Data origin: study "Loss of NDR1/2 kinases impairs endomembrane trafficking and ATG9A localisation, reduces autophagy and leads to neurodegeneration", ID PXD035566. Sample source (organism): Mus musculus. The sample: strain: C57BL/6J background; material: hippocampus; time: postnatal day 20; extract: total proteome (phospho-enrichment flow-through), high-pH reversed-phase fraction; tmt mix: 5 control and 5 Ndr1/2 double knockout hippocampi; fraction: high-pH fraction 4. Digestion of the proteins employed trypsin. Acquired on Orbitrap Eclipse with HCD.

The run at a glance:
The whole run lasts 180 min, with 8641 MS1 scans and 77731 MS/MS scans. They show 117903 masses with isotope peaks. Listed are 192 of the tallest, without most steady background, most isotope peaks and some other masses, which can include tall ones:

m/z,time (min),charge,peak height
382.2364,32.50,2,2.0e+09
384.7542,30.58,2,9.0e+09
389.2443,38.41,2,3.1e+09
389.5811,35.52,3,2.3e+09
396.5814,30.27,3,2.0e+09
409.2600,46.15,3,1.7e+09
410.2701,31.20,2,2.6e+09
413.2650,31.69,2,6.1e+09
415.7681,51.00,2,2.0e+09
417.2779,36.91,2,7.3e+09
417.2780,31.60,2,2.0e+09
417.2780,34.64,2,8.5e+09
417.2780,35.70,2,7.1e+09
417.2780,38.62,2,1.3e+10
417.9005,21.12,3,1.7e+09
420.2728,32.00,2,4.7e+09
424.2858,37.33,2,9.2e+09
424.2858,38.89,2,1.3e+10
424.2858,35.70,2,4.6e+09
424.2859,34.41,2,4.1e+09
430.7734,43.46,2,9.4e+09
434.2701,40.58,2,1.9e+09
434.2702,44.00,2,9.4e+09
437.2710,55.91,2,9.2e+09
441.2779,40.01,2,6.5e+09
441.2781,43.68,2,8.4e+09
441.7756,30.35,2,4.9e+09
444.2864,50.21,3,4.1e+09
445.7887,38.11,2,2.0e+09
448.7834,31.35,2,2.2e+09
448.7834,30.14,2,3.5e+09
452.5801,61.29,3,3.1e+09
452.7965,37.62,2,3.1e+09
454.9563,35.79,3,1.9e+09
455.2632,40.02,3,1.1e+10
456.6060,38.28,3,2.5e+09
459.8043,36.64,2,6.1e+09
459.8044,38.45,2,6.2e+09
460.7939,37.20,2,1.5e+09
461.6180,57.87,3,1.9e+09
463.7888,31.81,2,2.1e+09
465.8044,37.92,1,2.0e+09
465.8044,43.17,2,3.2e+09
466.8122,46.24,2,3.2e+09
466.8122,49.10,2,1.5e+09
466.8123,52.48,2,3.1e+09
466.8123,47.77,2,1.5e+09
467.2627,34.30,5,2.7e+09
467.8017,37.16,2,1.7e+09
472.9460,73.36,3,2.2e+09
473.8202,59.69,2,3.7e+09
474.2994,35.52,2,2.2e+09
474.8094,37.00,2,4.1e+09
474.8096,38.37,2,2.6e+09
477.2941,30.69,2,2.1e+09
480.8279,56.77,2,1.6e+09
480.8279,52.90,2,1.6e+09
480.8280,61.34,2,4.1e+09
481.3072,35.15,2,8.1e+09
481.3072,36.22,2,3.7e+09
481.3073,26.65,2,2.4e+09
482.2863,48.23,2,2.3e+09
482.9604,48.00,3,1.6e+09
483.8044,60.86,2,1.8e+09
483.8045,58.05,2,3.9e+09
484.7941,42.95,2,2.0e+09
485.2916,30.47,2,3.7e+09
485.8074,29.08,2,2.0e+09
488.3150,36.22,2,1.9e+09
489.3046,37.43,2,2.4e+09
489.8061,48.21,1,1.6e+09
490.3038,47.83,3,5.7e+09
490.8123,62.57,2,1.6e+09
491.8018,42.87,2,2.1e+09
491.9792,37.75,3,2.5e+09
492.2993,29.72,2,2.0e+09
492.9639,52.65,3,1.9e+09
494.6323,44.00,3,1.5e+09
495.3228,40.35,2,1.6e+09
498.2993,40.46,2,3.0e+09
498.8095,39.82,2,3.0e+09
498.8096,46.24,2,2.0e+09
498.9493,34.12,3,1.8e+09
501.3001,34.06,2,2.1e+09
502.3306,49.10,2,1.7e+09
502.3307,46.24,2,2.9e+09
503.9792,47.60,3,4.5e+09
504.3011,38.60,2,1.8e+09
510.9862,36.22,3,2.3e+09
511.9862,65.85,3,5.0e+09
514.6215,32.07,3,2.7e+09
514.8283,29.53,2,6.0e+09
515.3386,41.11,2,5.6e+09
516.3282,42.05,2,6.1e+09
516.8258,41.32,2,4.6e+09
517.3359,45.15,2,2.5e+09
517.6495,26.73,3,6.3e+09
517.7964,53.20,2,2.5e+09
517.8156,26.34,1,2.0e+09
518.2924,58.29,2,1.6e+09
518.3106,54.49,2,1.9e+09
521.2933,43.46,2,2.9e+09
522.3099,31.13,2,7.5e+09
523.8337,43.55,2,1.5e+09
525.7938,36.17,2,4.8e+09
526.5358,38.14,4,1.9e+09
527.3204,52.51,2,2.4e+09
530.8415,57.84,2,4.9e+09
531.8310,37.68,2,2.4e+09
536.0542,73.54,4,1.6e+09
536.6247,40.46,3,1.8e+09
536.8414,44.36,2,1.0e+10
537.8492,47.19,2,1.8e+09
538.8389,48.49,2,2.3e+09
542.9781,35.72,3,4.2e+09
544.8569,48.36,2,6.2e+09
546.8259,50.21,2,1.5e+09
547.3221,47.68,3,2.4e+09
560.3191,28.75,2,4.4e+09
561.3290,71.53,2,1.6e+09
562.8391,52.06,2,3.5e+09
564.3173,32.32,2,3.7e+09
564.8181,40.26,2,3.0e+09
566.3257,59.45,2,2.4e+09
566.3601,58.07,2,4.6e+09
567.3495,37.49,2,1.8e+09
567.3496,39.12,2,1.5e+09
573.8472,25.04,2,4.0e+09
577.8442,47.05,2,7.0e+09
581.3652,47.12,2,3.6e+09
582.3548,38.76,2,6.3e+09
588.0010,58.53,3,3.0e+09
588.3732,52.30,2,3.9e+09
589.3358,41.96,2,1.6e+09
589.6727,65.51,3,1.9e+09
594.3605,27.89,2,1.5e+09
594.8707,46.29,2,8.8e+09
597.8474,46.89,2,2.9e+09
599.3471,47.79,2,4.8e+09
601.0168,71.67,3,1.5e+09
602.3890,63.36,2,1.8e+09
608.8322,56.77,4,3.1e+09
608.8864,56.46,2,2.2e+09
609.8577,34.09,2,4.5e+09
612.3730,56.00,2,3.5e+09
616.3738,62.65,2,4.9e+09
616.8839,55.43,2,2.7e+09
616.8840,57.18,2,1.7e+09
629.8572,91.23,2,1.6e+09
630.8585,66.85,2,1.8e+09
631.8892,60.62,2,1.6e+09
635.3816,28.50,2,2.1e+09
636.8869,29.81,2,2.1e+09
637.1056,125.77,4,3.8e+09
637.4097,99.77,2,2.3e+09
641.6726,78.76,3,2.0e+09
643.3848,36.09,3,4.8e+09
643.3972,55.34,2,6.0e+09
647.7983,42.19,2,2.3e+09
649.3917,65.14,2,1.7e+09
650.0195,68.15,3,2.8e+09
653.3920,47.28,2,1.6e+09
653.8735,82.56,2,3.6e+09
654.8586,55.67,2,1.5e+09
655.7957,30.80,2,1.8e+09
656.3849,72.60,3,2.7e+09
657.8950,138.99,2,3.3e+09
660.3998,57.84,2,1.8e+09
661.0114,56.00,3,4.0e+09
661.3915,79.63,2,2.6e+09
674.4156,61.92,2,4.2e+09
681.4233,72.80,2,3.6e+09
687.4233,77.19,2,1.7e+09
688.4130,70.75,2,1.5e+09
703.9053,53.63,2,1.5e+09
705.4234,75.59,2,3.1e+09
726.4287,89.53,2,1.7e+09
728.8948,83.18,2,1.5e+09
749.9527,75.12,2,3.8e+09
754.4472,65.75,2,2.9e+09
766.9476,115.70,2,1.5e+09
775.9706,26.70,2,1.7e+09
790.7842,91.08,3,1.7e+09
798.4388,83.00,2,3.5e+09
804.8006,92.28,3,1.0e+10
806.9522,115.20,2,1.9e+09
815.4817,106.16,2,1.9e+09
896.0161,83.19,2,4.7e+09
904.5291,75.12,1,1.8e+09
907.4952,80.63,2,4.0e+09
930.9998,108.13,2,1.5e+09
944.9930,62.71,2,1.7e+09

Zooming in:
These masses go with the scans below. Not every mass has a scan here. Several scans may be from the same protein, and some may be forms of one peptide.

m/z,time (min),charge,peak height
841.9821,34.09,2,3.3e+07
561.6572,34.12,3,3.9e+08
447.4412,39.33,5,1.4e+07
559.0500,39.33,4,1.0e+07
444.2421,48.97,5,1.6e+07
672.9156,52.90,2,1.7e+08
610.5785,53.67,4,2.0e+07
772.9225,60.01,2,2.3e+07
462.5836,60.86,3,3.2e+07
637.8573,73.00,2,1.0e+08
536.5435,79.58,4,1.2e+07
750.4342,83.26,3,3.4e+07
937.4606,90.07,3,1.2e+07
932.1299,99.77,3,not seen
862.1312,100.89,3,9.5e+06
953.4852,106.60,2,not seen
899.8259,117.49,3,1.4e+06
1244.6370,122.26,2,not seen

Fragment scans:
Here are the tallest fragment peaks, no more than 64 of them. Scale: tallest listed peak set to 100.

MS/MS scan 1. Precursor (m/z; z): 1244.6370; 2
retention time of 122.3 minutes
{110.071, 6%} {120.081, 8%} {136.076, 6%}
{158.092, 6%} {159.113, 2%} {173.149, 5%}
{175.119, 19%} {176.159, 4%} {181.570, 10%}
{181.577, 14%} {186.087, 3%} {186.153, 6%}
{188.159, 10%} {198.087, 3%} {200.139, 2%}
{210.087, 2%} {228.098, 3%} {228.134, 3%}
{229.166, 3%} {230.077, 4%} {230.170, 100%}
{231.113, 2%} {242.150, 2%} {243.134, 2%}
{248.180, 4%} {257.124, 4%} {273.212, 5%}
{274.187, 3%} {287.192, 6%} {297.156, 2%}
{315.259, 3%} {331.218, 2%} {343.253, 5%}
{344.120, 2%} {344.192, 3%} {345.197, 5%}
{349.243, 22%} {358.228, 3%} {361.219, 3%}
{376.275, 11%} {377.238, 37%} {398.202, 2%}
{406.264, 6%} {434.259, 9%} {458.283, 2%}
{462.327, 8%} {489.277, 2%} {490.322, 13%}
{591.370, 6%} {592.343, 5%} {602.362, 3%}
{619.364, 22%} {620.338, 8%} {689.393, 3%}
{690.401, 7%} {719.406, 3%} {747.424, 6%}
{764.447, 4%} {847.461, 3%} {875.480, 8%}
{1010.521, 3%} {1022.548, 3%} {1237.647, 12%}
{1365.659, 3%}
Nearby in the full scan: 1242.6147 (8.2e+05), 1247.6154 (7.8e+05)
Labelled peaks: y1 +R (175.119), y2 +V (274.187), y3 +S (361.219), y4 +Q (489.277), y5 +I (602.362), y6 +S (689.393), y8 +GT (847.461), y9 +Y (1010.521), y11 +NL (1237.647), b1 +[TMT6plex]-F (377.238), b2 +I (490.322), b3 +E (619.364), b4 +A (690.401), b5 +G (747.424), b6 +Q (875.480), b7 +F (1022.548), b10 +NDN (1365.659), y1-NH3 (158.092), y3-NH3 (344.192), a1 (349.243), a2 (462.327), a3 (591.370), internal GQ (186.087), internal NL-CO (200.139), internal NL (228.134), internal ND (230.077), internal IQ (242.150), internal IE (243.134), internal AGQ (257.124), internal NDN (344.120), immonium F (120.081), immonium Y (136.076), tag ion (230.170)
Top hit: [TMT6plex]-FIEAGQFNDNLYGTSIQSVR
Estimated probability: 99%
Source protein: Disks large homolog 3 (Dlg3, P70175)

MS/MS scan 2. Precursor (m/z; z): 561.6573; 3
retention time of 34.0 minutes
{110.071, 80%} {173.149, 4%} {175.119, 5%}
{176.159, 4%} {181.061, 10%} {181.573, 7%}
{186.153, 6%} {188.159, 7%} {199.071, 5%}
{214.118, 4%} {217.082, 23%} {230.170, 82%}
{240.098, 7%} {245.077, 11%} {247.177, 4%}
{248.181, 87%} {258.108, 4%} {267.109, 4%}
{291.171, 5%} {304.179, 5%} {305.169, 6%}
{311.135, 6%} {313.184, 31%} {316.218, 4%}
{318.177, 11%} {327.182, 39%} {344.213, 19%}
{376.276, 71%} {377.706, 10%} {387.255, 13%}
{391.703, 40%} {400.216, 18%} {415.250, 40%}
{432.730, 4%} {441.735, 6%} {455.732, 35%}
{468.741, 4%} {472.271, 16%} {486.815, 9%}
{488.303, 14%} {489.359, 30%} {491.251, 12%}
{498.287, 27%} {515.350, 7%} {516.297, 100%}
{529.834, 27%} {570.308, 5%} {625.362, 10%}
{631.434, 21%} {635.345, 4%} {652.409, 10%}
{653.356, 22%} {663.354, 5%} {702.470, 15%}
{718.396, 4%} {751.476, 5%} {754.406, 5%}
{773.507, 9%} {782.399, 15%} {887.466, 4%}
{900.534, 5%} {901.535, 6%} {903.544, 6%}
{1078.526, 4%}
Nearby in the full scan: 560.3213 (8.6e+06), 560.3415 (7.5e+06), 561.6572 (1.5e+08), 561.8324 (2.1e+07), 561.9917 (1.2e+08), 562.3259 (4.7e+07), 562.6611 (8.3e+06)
Labelled peaks: y1 +K[TMT6plex] (376.276), y2 +L (489.359), y4 +AA (631.434), y4++ (316.218), y5 +A (702.470), y6 +A (773.507), y6++ (387.255), b1 +[TMT6plex]-N (344.213), b2 +A (415.250), b3 +T (516.297), b4 +H (653.356), b4++ (327.182), b5 +E (782.399), b5++ (391.703), b6++ +Q (455.732), b7++ +A (491.251), b3-H2O (498.287), b4-H2O (635.345), b4-H2O++ (318.177), a3 (488.303), a4 (625.362), a5 (754.406), internal AAA (214.118), internal EQ-H2O (240.098), internal EQ (258.108), internal HE (267.109), immonium H (110.071), tag ion (230.170)
Top hit: [TMT6plex]-NATHEQAAAALK[TMT6plex]
Estimated probability: 99%
Source protein: Disks large homolog 3 (Dlg3, P70175)

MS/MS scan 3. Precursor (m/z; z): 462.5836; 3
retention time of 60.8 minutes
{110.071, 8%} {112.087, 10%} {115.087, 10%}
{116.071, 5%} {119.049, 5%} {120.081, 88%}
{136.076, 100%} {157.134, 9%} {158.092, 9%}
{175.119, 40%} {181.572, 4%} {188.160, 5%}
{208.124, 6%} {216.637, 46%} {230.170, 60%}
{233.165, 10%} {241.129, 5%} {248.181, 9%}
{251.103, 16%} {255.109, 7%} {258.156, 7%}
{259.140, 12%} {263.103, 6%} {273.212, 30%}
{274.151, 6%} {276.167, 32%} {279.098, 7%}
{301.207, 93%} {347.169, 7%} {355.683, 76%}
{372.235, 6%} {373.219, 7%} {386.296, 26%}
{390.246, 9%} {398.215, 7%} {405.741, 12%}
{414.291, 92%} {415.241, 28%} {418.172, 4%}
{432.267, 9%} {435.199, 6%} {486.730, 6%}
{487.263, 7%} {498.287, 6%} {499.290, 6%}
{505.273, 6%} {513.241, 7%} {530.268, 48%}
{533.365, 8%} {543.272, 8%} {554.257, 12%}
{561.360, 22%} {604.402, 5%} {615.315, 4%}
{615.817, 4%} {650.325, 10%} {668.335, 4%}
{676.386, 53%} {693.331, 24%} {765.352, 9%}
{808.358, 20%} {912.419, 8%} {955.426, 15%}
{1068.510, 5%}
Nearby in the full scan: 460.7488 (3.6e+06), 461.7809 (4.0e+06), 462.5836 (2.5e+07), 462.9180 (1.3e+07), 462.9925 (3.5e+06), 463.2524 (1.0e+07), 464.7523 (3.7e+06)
Labelled peaks: y1 +R (175.119), y2 +T (276.167), y3 +R (432.267), y3++ (216.637), y4++ +D (274.151), y5++ +Y (355.683), y7++ +FD (486.730), y8++ +L (543.272), b1 +[TMT6plex]-A (301.207), b2 +L (414.291), b3 +F (561.360), b4 +D (676.386), y1-NH3 (158.092), y2-H2O (258.156), y2-NH3 (259.140), y3-NH3 (415.241), y3-NH3++ (208.124), y4-NH3 (530.268), y5-NH3 (693.331), y5-NH3++ (347.169), y6-NH3 (808.358), y7-NH3 (955.426), y8-NH3 (1068.510), a1 (273.212), a2 (386.296), a3 (533.365), internal DY-CO (251.103), internal FD (263.103), internal DY (279.098), internal YDR (435.199), immonium R-NH3 (112.087), immonium F (120.081), immonium Y (136.076), tag ion (230.170)
Top hit: [TMT6plex]-ALFDYDRTR
Estimated probability: 99%
Source protein: Disks large homolog 3 (Dlg3, P70175)

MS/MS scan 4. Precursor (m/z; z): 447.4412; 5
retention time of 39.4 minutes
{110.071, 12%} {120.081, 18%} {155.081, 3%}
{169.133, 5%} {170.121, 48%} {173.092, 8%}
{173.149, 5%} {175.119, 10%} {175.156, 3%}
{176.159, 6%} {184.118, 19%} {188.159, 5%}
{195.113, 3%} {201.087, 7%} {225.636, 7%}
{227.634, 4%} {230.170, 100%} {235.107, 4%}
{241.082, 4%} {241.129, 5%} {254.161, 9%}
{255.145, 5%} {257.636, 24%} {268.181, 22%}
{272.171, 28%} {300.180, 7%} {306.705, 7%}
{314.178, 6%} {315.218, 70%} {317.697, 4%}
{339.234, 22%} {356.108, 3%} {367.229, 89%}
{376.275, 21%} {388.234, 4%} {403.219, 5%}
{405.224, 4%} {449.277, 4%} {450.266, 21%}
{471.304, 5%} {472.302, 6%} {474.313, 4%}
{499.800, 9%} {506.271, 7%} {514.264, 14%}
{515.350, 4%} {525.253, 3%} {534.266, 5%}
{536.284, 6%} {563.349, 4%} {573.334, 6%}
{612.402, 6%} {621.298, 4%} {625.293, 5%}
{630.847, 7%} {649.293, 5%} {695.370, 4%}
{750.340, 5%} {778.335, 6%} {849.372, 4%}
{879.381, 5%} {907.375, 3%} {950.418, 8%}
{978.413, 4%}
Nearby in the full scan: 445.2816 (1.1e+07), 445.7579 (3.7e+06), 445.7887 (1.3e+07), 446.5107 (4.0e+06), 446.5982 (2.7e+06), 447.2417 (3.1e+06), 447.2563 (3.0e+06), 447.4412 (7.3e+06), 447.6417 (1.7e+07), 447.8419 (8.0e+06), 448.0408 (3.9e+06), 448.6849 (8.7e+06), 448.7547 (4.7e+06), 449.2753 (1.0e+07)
Labelled peaks: y1 +K[TMT6plex] (376.275), y3++ +PR (315.218), y7+++ (388.234), y11+++ (536.284), b1 +[TMT6plex]-H (367.229), b1++ (184.118), b2 +M[Oxidation] (514.264), b2++ (257.636), b3++ +L (314.178), y2-NH3 (515.350), y3-NH3 (612.402), y3-NH3++ (306.705), y5-NH3++ (449.277), y6-NH3++ (499.800), y7-NH3++ (573.334), y8-NH3++ (630.847), y9-NH3++ (695.370), b2-CH4SO (450.266), b3-CH4SO (563.349), a1 (339.234), internal AE-CO (173.092), internal AE (201.087), internal PR (254.161), internal FTR (405.224), internal FTRE (534.266), immonium H (110.071), immonium F (120.081), tag ion (230.170)
Top hit: [TMT6plex]-HM[Oxidation]LAEEDFTREPRK[TMT6plex]
Estimated probability: 90%
Source protein: Disks large homolog 3 (Dlg3, P70175)

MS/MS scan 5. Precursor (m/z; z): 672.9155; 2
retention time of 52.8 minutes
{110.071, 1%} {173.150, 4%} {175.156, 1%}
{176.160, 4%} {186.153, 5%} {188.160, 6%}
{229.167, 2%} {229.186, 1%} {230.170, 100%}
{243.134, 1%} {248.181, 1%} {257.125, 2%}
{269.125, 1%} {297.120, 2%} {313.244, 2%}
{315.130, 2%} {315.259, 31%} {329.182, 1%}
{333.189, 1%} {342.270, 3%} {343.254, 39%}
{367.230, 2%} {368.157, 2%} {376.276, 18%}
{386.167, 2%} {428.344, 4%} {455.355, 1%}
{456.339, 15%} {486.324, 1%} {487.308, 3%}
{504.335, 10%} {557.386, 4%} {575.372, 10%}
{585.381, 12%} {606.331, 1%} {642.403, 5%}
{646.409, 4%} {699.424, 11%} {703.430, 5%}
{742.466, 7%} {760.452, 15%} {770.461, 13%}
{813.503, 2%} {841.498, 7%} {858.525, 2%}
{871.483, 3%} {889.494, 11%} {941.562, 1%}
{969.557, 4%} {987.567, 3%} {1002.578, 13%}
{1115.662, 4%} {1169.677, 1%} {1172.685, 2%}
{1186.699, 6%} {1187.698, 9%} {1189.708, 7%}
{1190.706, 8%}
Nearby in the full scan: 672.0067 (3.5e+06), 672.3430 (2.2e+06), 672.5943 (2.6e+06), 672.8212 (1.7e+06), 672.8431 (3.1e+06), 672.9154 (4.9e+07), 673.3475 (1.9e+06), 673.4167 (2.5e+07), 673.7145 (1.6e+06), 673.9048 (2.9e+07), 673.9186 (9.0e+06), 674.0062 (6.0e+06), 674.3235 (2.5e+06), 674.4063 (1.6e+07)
Labelled peaks: y1 +K[TMT6plex] (376.276), y2 +Q (504.335), y3 +A (575.372), y4 +A (646.409), y5 +G (703.430), y6 +G (760.452), y7 +E (889.494), y8 +I (1002.578), b1 +[TMT6plex]-I (343.254), b2 +I (456.339), b3 +E (585.381), b4 +G (642.403), b5 +G (699.424), b6 +A (770.461), b7 +A (841.498), b8 +Q (969.557), y2-H2O (486.324), y2-NH3 (487.308), y7-H2O (871.483), a1 (315.259), a2 (428.344), a3 (557.386), a6 (742.466), a7 (813.503), a8 (941.562), internal IE (243.134), internal GGAA (257.125), internal EGGA (315.130), tag ion (230.170)
Top hit: [TMT6plex]-IIEGGAAQK[TMT6plex]
Estimated probability: 99%
Source protein: Disks large homolog 3 (Dlg3, P70175)

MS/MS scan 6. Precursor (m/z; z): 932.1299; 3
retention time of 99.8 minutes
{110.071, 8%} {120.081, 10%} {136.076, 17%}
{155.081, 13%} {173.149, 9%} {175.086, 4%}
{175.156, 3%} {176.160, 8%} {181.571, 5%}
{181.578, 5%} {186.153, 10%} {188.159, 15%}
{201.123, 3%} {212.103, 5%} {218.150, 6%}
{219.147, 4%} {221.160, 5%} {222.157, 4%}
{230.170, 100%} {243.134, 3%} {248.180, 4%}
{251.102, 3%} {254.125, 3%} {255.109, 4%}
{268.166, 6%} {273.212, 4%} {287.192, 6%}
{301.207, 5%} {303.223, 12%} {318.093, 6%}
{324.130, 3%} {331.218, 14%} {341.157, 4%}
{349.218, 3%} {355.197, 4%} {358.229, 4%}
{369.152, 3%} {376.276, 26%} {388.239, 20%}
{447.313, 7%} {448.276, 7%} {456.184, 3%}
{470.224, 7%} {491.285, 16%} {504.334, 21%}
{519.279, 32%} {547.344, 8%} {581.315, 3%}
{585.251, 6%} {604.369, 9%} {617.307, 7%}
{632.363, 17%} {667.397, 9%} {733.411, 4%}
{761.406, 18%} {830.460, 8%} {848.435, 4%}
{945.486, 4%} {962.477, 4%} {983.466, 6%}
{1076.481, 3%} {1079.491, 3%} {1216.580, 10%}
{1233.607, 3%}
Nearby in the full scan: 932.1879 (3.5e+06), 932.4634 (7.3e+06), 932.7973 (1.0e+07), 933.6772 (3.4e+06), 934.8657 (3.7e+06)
Labelled peaks: y1 +K[TMT6plex] (376.276), y2 +A (447.313), y3 +G (504.334), y4 +Y (667.397), y5 +Y (830.460), y6 +D (945.486), b1 +[TMT6plex]-T (331.218), b2 +G (388.239), b3 +M (519.279), b4 +I (632.363), b5 +E (761.406), b6 +S (848.435), b7 +N (962.477), b9 +RD (1233.607), b9++ (617.307), b9-NH3 (1216.580), a1 (303.223), a3 (491.285), a4 (604.369), a5 (733.411), internal PG (155.081), internal LS (201.123), internal IE (243.134), internal PGL (268.166), internal SDD (318.093), internal PGLS (355.197), internal PGLSD (470.224), internal PGLSDD (585.251), immonium F (120.081), immonium Y (136.076), tag ion (230.170)
Top hit: [TMT6plex]-TGMIESNRDFPGLSDDYYGAK[TMT6plex]
Estimated probability: 99%
Source protein: Disks large homolog 3 (Dlg3, P70175)

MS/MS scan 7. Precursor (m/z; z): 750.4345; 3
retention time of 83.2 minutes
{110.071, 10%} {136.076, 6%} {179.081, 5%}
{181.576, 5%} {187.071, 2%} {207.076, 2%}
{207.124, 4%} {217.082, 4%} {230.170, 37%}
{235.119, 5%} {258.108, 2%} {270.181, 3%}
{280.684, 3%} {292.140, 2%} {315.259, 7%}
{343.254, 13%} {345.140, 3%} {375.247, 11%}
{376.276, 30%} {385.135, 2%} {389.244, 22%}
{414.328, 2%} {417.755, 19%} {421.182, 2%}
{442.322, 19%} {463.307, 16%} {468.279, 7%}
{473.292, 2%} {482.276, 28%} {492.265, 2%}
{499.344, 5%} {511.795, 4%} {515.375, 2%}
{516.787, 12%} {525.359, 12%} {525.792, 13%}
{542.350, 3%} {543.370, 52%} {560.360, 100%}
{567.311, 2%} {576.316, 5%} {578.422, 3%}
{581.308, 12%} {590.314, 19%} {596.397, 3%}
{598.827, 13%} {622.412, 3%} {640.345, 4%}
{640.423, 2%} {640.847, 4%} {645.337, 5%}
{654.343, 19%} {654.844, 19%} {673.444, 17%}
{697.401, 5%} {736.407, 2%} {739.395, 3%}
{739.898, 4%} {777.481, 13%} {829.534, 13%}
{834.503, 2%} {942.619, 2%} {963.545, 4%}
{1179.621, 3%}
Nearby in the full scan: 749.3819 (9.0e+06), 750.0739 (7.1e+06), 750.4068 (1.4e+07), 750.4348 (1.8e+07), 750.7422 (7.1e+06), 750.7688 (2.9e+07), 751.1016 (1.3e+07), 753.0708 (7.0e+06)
Labelled peaks: y1 +K[TMT6plex] (376.276), y2 +S (463.307), y3 +P (560.360), y3++ (280.684), y4 +I (673.444), y6 +GV (829.534), y7 +I (942.619), b1 +[TMT6plex]-L (343.254), b2 +V (442.322), b3 +T (543.370), b4 +P (640.423), b5 +H (777.481), b5++ (389.244), b6 +G (834.503), b6++ (417.755), b7 +E (963.545), b7++ (482.276), b8++ +S (525.792), b9 +E (1179.621), b9++ (590.314), b10++ +Q (654.343), b12++ +IG (739.395), y3-H2O (542.350), b3-H2O (525.359), b4-H2O (622.412), b8-H2O++ (516.787), b9-H2O++ (581.308), b10-H2O++ (645.337), a1 (315.259), a2 (414.328), a3 (515.375), internal GE (187.071), internal PH-CO (207.124), internal ES (217.082), internal PH (235.119), internal EQ (258.108), internal IGV (270.181), internal PHG (292.140), internal SEQ (345.140), internal PHGE (421.182), immonium H (110.071), tag ion (230.170), b10++ M+1 (654.844), b12++ M+1 (739.898)
Top hit: [TMT6plex]-LVTPHGESEQIGVIPSK[TMT6plex]
Estimated probability: 99%
Source protein: Disks large homolog 3 (Dlg3, P70175)

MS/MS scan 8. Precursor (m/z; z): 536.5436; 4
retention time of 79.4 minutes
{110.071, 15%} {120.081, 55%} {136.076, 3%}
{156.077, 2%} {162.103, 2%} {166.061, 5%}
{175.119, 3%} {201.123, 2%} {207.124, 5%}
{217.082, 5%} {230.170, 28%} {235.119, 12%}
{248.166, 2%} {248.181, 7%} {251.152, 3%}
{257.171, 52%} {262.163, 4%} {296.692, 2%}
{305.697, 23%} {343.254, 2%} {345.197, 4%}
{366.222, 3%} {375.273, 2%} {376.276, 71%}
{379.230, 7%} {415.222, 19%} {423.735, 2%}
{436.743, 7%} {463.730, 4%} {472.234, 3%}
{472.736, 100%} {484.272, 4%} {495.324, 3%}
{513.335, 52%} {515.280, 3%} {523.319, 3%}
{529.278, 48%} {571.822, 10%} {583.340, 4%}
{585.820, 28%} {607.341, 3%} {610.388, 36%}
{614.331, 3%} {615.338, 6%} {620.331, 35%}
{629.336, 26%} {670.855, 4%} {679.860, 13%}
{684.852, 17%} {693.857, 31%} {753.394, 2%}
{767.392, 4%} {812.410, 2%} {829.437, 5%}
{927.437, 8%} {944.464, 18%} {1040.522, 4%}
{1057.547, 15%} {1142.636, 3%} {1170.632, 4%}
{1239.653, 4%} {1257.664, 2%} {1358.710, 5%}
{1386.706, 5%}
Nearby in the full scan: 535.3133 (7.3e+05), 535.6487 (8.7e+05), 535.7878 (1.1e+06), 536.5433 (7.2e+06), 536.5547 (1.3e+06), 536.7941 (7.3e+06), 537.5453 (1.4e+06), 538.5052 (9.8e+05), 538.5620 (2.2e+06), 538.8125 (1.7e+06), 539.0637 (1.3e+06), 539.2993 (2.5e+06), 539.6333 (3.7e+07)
Labelled peaks: y1 +K[TMT6plex] (376.276), y2 +H (513.335), y2++ (257.171), y3 +P (610.388), y3++ (305.697), y4++ +F (379.230), b1 +[TMT6plex]-D (345.197), b2++ +R (251.152), b5 +VND (829.437), b5++ (415.222), b6 +D (944.464), b6++ (472.736), b7 +L (1057.547), b7++ (529.278), b8 +I (1170.632), b8++ (585.820), b9 +S (1257.664), b9++ (629.336), b10 +E (1386.706), b10++ (693.857), b11++ +F (767.392), y2-H2O (495.324), b2-NH3 (484.272), b3-NH3 (583.340), b5-NH3 (812.410), b6-NH3 (927.437), b6-H2O++ (463.730), b7-NH3 (1040.522), b9-H2O (1239.653), b9-H2O++ (620.331), b10-H2O++ (684.852), a8 (1142.636), a10 (1358.710), internal IS (201.123), internal PH-CO (207.124), internal SE (217.082), internal PH (235.119), immonium H (110.071), immonium F (120.081), tag ion (230.170)
Top hit: [TMT6plex]-DRVNDDLISEFPHK[TMT6plex]
Estimated probability: 99%
Source protein: Disks large homolog 3 (Dlg3, P70175)

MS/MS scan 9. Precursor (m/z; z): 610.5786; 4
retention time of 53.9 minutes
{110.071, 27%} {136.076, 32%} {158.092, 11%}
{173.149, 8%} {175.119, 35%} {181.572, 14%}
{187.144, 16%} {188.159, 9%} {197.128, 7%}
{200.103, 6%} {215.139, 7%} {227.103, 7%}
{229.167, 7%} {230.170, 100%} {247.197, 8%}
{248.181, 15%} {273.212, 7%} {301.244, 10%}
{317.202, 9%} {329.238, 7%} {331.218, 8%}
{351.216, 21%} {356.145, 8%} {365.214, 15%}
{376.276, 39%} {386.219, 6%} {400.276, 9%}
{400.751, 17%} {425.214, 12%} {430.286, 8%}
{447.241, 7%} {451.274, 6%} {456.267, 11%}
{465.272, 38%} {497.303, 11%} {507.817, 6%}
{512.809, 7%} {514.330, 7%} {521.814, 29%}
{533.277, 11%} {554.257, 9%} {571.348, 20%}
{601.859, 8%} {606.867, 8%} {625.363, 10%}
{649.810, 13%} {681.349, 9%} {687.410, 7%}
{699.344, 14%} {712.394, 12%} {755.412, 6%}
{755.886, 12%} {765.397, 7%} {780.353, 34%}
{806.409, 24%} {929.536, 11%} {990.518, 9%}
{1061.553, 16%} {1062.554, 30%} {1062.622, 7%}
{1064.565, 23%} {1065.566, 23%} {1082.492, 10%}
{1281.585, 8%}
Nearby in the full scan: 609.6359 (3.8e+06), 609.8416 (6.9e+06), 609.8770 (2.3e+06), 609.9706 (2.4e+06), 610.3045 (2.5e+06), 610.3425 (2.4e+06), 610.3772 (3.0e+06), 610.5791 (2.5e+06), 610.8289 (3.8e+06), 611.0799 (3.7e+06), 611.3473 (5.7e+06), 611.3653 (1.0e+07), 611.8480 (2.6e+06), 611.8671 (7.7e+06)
Labelled peaks: y1 +R (175.119), y3 +YS (425.214), y4 +E (554.257), y6 +PE (780.353), y10++ (649.810), y11++ +V (699.344), y12++ +I (755.886), y13++ +T (806.409), b3 +[TMT6plex]-RAG (514.330), b5++ +QS (365.214), b7 +VT (929.536), b7++ (465.272), b8++ +I (521.814), b9++ +V (571.348), b10++ +A (606.867), y1-NH3 (158.092), y8-NH3 (1082.492), y10-NH3 (1281.585), b3-NH3 (497.303), b4-NH3 (625.363), b5-NH3 (712.394), b7-H2O++ (456.267), b8-H2O++ (512.809), internal TI-CO (187.144), internal TI-H2O (197.128), internal AQ (200.103), internal TI (215.139), internal PE (227.103), internal PEE (356.145), immonium Y (136.076), tag ion (230.170)
Top hit: [TMT6plex]-RAGQSVTIVAQYRPEEYSR
Estimated probability: 99%
Source protein: Disks large homolog 3 (Dlg3, P70175)

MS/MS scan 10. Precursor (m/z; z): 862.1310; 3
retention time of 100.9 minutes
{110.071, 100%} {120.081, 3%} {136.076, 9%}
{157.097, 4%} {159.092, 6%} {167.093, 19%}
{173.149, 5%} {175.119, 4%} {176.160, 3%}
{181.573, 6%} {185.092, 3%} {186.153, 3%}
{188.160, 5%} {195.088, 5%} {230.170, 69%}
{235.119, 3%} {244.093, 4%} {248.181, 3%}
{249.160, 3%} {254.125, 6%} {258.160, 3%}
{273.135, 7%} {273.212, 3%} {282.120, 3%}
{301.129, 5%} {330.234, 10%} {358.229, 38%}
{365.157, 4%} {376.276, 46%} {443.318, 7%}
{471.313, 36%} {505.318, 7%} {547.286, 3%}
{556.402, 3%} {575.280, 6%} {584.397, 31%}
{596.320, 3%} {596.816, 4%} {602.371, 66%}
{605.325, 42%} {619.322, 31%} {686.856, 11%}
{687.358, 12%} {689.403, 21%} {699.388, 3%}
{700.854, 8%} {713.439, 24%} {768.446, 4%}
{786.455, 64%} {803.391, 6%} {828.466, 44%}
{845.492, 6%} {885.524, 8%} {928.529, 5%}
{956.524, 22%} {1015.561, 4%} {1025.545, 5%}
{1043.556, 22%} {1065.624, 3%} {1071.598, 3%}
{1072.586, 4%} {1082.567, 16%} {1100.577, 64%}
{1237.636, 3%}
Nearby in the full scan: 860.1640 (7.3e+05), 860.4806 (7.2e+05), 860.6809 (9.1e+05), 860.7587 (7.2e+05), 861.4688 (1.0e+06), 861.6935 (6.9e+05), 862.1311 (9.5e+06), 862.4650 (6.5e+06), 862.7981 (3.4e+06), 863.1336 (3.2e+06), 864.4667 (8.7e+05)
Labelled peaks: y1 +K[TMT6plex] (376.276), y2 +E (505.318), y3 +P (602.371), y4 +S (689.403), y5 +P (786.455), y6 +V (885.524), y7 +W (1071.598), b1 +[TMT6plex]-Q (358.229), b2 +I (471.313), b3 +I (584.397), b4 +E (713.439), b5 +D (828.466), b6 +Q (956.524), b7 +S (1043.556), b8 +G (1100.577), b9 +H (1237.636), b9++ (619.322), b10++ +Y (700.854), y5-H2O (768.446), b7-H2O (1025.545), b8-H2O (1082.567), a1 (330.234), a2 (443.318), a3 (556.402), a6 (928.529), a7 (1015.561), a8 (1072.586), internal PS-CO (157.097), internal GH-CO (167.093), internal PS (185.092), internal GH (195.088), internal DQ (244.093), internal HY-CO (273.135), internal SGH (282.120), internal HY (301.129), immonium H (110.071), immonium Y (136.076), immonium W (159.092), tag ion (230.170)
Top hit: [TMT6plex]-QIIEDQSGHYIWVPSPEK[TMT6plex]
Estimated probability: 99%
Source protein: Disks large homolog 3 (Dlg3, P70175)

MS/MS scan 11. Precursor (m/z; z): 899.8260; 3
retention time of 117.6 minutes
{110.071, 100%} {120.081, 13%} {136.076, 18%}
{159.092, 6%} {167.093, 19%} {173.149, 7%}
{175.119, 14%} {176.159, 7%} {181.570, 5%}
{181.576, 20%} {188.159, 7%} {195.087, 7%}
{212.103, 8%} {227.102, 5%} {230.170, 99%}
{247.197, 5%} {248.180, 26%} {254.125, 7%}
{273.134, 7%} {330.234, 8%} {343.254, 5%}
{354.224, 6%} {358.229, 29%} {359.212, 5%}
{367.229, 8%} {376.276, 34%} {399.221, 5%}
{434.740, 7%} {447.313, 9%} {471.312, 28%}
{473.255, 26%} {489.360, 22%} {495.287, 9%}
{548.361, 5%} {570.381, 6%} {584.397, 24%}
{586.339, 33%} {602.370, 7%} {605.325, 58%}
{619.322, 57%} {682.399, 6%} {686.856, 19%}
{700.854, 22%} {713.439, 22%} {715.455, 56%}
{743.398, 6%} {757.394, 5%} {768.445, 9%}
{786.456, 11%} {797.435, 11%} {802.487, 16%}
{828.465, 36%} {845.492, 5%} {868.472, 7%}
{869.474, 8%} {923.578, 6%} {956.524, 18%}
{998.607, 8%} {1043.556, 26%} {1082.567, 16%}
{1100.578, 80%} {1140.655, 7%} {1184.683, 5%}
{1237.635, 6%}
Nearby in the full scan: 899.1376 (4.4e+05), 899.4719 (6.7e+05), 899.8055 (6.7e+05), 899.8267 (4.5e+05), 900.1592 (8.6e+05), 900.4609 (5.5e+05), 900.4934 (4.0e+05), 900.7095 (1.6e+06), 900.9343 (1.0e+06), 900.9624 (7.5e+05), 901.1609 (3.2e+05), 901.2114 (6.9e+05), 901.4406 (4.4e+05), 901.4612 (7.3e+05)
Against scan 10, the neutral mass is about 113.09 Da heavier. Recurring here: that scan's b4, b5, b6, b7, b8, b9, b9++ and b10++. Shifted by that mass: scan 10's y1 to 489.360 (y2 here), y3 to 715.455 (y4 here), y4 to 802.487 (y5 here), y6 to 998.607 (y7 here), y7 to 1184.683 (y8 here).
Labelled peaks: y2 +K[TMT6plex]L (489.360), y4 +PE (715.455), y5 +S (802.487), y7 +VP (998.607), y8 +W (1184.683), b1 +[TMT6plex]-Q (358.229), b2 +I (471.312), b3 +I (584.397), b4 +E (713.439), b5 +D (828.465), b6 +Q (956.524), b7 +S (1043.556), b8 +G (1100.578), b9 +H (1237.635), b9++ (619.322), b10++ +Y (700.854), b11++ +I (757.394), b8-H2O (1082.567), a1 (330.234), internal GH-CO (167.093), internal GH (195.087), internal PE (227.102), internal PSPEK[TMT6plex] (768.445), immonium H (110.071), immonium Y (136.076), immonium W (159.092), tag ion (230.170)
Top hit: [TMT6plex]-QIIEDQSGHYIWVPSPEK[TMT6plex]L
Estimated probability: 99%
Source protein: Disks large homolog 3 (Dlg3, P70175)

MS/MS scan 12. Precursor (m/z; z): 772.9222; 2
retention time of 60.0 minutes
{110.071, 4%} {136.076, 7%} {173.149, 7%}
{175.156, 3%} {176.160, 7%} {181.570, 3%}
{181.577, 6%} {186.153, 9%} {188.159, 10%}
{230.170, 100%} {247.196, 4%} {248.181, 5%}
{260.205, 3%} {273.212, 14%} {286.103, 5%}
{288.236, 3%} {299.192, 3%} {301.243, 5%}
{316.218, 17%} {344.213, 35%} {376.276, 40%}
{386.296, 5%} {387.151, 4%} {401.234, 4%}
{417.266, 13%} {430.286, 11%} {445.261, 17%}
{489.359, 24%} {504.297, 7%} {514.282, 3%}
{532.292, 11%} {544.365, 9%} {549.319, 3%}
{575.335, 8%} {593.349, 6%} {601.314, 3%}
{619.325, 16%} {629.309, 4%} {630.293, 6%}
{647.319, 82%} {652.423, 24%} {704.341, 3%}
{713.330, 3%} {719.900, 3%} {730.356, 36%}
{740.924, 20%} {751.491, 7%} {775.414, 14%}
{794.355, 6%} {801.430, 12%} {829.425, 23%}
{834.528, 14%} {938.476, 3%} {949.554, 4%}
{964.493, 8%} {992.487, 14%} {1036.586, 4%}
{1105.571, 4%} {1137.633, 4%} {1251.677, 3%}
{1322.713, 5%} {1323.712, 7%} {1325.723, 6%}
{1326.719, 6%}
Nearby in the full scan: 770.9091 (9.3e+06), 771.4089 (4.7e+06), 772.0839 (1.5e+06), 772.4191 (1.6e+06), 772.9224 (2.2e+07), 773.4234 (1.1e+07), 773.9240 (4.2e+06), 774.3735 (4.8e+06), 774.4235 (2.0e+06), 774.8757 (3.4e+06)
Labelled peaks: y1 +K[TMT6plex] (376.276), y2 +L (489.359), y3 +Y (652.423), y4 +V (751.491), y8++ (601.314), b1 +[TMT6plex]-N (344.213), b2 +T (445.261), b3 +S (532.292), b4 +D (647.319), b5 +M[Oxidation] (794.355), y5-CH4SO (834.528), y6-CH4SO (949.554), y7-CH4SO (1036.586), y8-CH4SO (1137.633), b3-H2O (514.282), b4-H2O (629.309), b4-NH3 (630.293), b5-CH4SO (730.356), b6-CH4SO (829.425), b7-CH4SO (992.487), b8-CH4SO (1105.571), a1 (316.218), a2 (417.266), a3 (504.297), a4 (619.325), p-CH4SO++ (740.924), immonium Y (136.076), tag ion (230.170)
Top hit: [TMT6plex]-NTSDM[Oxidation]VYLK[TMT6plex]
Estimated probability: 99%
Source protein: Disks large homolog 3 (Dlg3, P70175)

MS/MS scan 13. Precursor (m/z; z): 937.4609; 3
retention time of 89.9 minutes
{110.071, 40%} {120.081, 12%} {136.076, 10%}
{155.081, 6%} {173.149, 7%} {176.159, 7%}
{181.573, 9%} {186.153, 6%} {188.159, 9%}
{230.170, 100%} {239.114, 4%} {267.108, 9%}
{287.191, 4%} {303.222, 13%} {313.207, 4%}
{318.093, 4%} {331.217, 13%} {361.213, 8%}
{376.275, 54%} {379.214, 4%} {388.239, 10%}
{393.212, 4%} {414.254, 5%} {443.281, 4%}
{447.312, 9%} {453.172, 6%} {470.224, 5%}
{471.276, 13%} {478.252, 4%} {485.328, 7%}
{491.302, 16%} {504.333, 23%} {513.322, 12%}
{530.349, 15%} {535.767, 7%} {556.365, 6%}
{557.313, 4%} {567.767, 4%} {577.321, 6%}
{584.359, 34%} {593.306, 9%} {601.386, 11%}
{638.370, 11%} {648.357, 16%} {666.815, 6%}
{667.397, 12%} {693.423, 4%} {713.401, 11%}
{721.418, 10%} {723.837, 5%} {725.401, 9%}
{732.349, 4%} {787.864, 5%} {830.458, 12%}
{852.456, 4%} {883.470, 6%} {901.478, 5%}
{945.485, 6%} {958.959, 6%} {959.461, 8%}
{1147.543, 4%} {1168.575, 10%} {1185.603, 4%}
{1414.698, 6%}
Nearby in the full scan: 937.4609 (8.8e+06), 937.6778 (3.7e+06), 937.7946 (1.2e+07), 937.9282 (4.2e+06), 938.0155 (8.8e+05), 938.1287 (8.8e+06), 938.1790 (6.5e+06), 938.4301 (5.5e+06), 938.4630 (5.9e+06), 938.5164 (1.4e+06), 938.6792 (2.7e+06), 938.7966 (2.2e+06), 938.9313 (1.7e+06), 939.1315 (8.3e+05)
Relative to scan 6, this peptide measures about 15.99 Da heavier. The peaks in common include that scan's b1, b2, y1, y2, y3, y4, y5 and y6. Shifted by that mass: that scan's b4 to 648.357.
Labelled peaks: y1 +K[TMT6plex] (376.275), y2 +A (447.312), y3 +G (504.333), y4 +Y (667.397), y5 +Y (830.458), y6 +D (945.485), y8 +SD (1147.543), y11 +PGL (1414.698), b1 +[TMT6plex]-T (331.217), b2 +G (388.239), b4 +M[Oxidation]I (648.357), b3-CH4SO (471.276), b4-CH4SO (584.359), b5-CH4SO (713.401), b9-CH4SO (1185.603), a1 (303.222), internal SDD (318.093), internal PGLSD (470.224), immonium F (120.081), immonium Y (136.076), tag ion (230.170)
Top hit: [TMT6plex]-TGM[Oxidation]IESNRDFPGLSDDYYGAK[TMT6plex]
Estimated probability: 99%
Source protein: Disks large homolog 3 (Dlg3, P70175)

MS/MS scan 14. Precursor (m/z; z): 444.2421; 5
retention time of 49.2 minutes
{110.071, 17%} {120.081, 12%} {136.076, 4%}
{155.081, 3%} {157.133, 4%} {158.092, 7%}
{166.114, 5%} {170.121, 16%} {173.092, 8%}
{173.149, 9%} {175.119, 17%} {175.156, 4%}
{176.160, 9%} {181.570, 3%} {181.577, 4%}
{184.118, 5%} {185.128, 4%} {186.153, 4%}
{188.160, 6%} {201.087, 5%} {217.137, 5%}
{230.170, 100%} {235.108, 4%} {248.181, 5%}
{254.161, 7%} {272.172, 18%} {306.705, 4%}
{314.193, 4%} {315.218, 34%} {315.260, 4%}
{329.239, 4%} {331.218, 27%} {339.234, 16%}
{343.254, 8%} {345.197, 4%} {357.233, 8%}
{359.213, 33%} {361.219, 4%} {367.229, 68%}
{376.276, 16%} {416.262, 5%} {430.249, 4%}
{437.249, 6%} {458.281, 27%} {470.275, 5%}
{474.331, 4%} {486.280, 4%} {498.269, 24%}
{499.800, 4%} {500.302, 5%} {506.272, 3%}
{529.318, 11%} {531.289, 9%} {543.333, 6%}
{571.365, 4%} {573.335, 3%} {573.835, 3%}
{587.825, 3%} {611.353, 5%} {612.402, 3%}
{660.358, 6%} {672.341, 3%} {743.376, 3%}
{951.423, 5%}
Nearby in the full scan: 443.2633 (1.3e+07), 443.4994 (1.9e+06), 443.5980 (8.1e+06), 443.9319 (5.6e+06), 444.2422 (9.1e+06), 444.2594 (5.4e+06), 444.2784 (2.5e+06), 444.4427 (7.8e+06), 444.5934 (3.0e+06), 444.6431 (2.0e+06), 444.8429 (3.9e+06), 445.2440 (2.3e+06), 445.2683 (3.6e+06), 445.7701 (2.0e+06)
Against scan 4, this peptide measures about 16.00 Da lighter. The peaks in common include that scan's b1, b1++, y1 and y3++. Moved by the same mass: that scan's b2 to 498.269.
Labelled peaks: y1 +K[TMT6plex] (376.276), y3++ +PR (315.218), b1 +[TMT6plex]-H (367.229), b1++ (184.118), b2 +M (498.269), b3 +L (611.353), y3-NH3 (612.402), y3-NH3++ (306.705), y6-NH3++ (499.800), y7-NH3++ (573.335), a1 (339.234), a2 (470.275), immonium H (110.071), immonium F (120.081), tag ion (230.170), y6-NH3++ M+1 (500.302), y7-NH3++ M+1 (573.835)
Top hit: [TMT6plex]-HMLAEEDFTREPRK[TMT6plex]
Estimated probability: 90%
Source protein: Disks large homolog 3 (Dlg3, P70175)

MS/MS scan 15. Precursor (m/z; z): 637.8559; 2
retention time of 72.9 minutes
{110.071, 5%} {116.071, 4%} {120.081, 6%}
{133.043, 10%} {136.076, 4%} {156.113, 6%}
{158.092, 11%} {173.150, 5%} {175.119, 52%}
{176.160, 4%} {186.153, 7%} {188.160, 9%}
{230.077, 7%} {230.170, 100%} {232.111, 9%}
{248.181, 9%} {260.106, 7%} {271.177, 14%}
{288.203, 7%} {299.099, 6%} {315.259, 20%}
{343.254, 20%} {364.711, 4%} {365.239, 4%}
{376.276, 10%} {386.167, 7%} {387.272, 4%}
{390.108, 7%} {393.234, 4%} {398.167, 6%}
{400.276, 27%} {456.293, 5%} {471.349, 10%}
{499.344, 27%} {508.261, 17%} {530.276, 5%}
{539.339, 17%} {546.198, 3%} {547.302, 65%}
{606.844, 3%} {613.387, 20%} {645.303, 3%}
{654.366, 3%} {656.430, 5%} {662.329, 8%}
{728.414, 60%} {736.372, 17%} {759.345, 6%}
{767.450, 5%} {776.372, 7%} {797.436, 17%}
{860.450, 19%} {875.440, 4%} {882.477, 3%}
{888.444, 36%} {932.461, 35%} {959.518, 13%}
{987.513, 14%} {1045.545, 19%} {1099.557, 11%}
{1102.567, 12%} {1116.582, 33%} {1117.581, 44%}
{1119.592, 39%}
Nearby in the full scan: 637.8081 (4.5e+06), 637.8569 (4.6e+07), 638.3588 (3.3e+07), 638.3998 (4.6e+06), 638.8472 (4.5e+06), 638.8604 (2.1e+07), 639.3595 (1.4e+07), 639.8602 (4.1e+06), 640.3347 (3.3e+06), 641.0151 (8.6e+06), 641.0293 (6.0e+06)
Labelled peaks: y1 +R (175.119), y2 +L (288.203), y3 +V (387.272), y4 +C[Carbamidomethyl] (547.302), y5 +D (662.329), y6 +N (776.372), y7 +V (875.440), y8 +G (932.461), b1 +[TMT6plex]-L (343.254), b2 +G (400.276), b3 +V (499.344), b4 +N (613.387), b5 +D (728.414), b6 +C[Carbamidomethyl] (888.444), b7 +V (987.513), y1-NH3 (158.092), y2-NH3 (271.177), y4-NH3 (530.276), y5-NH3 (645.303), y6-NH3 (759.345), a1 (315.259), a3 (471.349), a6 (860.450), a7 (959.518), internal ND (230.077), internal C[Carbamidomethyl]V-CO (232.111), internal C[Carbamidomethyl]V (260.106), internal GVND (386.167), internal NDC[Carbamidomethyl] (390.108), immonium C(cam) (133.043), tag ion (230.170)
Top hit: [TMT6plex]-LGVNDC[Carbamidomethyl]VLR
Estimated probability: 99%
Source protein: Disks large homolog 3 (Dlg3, P70175)

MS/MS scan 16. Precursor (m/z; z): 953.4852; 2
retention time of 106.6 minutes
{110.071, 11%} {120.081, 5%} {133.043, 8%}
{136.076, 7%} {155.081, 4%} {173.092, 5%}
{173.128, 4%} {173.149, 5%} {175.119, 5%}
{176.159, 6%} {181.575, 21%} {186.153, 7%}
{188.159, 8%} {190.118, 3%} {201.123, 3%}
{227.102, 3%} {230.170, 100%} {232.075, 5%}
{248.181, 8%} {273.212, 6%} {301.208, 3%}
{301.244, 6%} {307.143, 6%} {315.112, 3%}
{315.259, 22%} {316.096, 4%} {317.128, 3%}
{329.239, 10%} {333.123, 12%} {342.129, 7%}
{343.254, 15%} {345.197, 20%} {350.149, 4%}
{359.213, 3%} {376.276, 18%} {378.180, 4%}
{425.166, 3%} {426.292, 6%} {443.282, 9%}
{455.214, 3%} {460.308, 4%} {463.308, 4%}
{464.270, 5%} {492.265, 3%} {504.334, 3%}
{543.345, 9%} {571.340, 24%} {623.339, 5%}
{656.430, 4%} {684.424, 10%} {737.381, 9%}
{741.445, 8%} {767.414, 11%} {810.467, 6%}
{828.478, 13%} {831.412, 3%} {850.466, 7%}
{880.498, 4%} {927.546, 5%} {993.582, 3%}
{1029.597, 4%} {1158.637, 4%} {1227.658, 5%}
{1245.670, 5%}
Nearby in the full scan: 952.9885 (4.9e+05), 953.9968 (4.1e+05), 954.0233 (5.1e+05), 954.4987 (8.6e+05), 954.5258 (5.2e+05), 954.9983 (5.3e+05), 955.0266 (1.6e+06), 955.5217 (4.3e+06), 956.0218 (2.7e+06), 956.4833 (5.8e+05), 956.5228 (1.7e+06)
Against scan 6, this peptide measures about 888.41 Da lighter. Shared peaks include that scan's y1 and y3. Shifted by that mass: scan 6's b9 to 345.197 (b1 here).
Labelled peaks: y1 +K[TMT6plex] (376.276), y3 +GA (504.334), b1 +[TMT6plex]-D (345.197), b2 +F (492.265), a2 (464.270), immonium F (120.081), immonium Y (136.076), tag ion (230.170)
Top hit: [TMT6plex]-DFPGLSDDYYGAK[TMT6plex]
Estimated probability: 90%
Source protein: Disks large homolog 3 (Dlg3, P70175)

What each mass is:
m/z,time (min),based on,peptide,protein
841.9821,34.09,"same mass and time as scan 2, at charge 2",[TMT6plex]-NATHEQAAAALK[TMT6plex],Dlg3
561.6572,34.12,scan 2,[TMT6plex]-NATHEQAAAALK[TMT6plex],Dlg3
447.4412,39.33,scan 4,[TMT6plex]-HM[Oxidation]LAEEDFTREPRK[TMT6plex],Dlg3
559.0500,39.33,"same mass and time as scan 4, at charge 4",[TMT6plex]-HM[Oxidation]LAEEDFTREPRK[TMT6plex],Dlg3
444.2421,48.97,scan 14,[TMT6plex]-HMLAEEDFTREPRK[TMT6plex],Dlg3
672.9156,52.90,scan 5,[TMT6plex]-IIEGGAAQK[TMT6plex],Dlg3
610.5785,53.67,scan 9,[TMT6plex]-RAGQSVTIVAQYRPEEYSR,Dlg3
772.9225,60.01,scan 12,[TMT6plex]-NTSDM[Oxidation]VYLK[TMT6plex],Dlg3
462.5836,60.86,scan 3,[TMT6plex]-ALFDYDRTR,Dlg3
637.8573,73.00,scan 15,[TMT6plex]-LGVNDC[Carbamidomethyl]VLR,Dlg3
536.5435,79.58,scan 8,[TMT6plex]-DRVNDDLISEFPHK[TMT6plex],Dlg3
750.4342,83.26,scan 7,[TMT6plex]-LVTPHGESEQIGVIPSK[TMT6plex],Dlg3
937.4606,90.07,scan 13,[TMT6plex]-TGM[Oxidation]IESNRDFPGLSDDYYGAK[TMT6plex],Dlg3
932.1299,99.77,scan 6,[TMT6plex]-TGMIESNRDFPGLSDDYYGAK[TMT6plex],Dlg3
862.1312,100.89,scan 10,[TMT6plex]-QIIEDQSGHYIWVPSPEK[TMT6plex],Dlg3
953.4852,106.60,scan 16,[TMT6plex]-DFPGLSDDYYGAK[TMT6plex],Dlg3
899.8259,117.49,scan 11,[TMT6plex]-QIIEDQSGHYIWVPSPEK[TMT6plex]L,Dlg3
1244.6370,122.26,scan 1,[TMT6plex]-FIEAGQFNDNLYGTSIQSVR,Dlg3

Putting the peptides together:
- Scans 1, 2, 3, 4, 5, 6, 7, 8, 9, 10, 11, 12, 13, 14, 15 and 16: 14 peptides of Disks large homolog 3 (Dlg3, P70175). These scans cover residues 195-203, 278-286, 318-326, 391-404, 460-490, 526-534, 566-582, 602-622, 670-683, 723-742 and 831-849 of its 849 residues.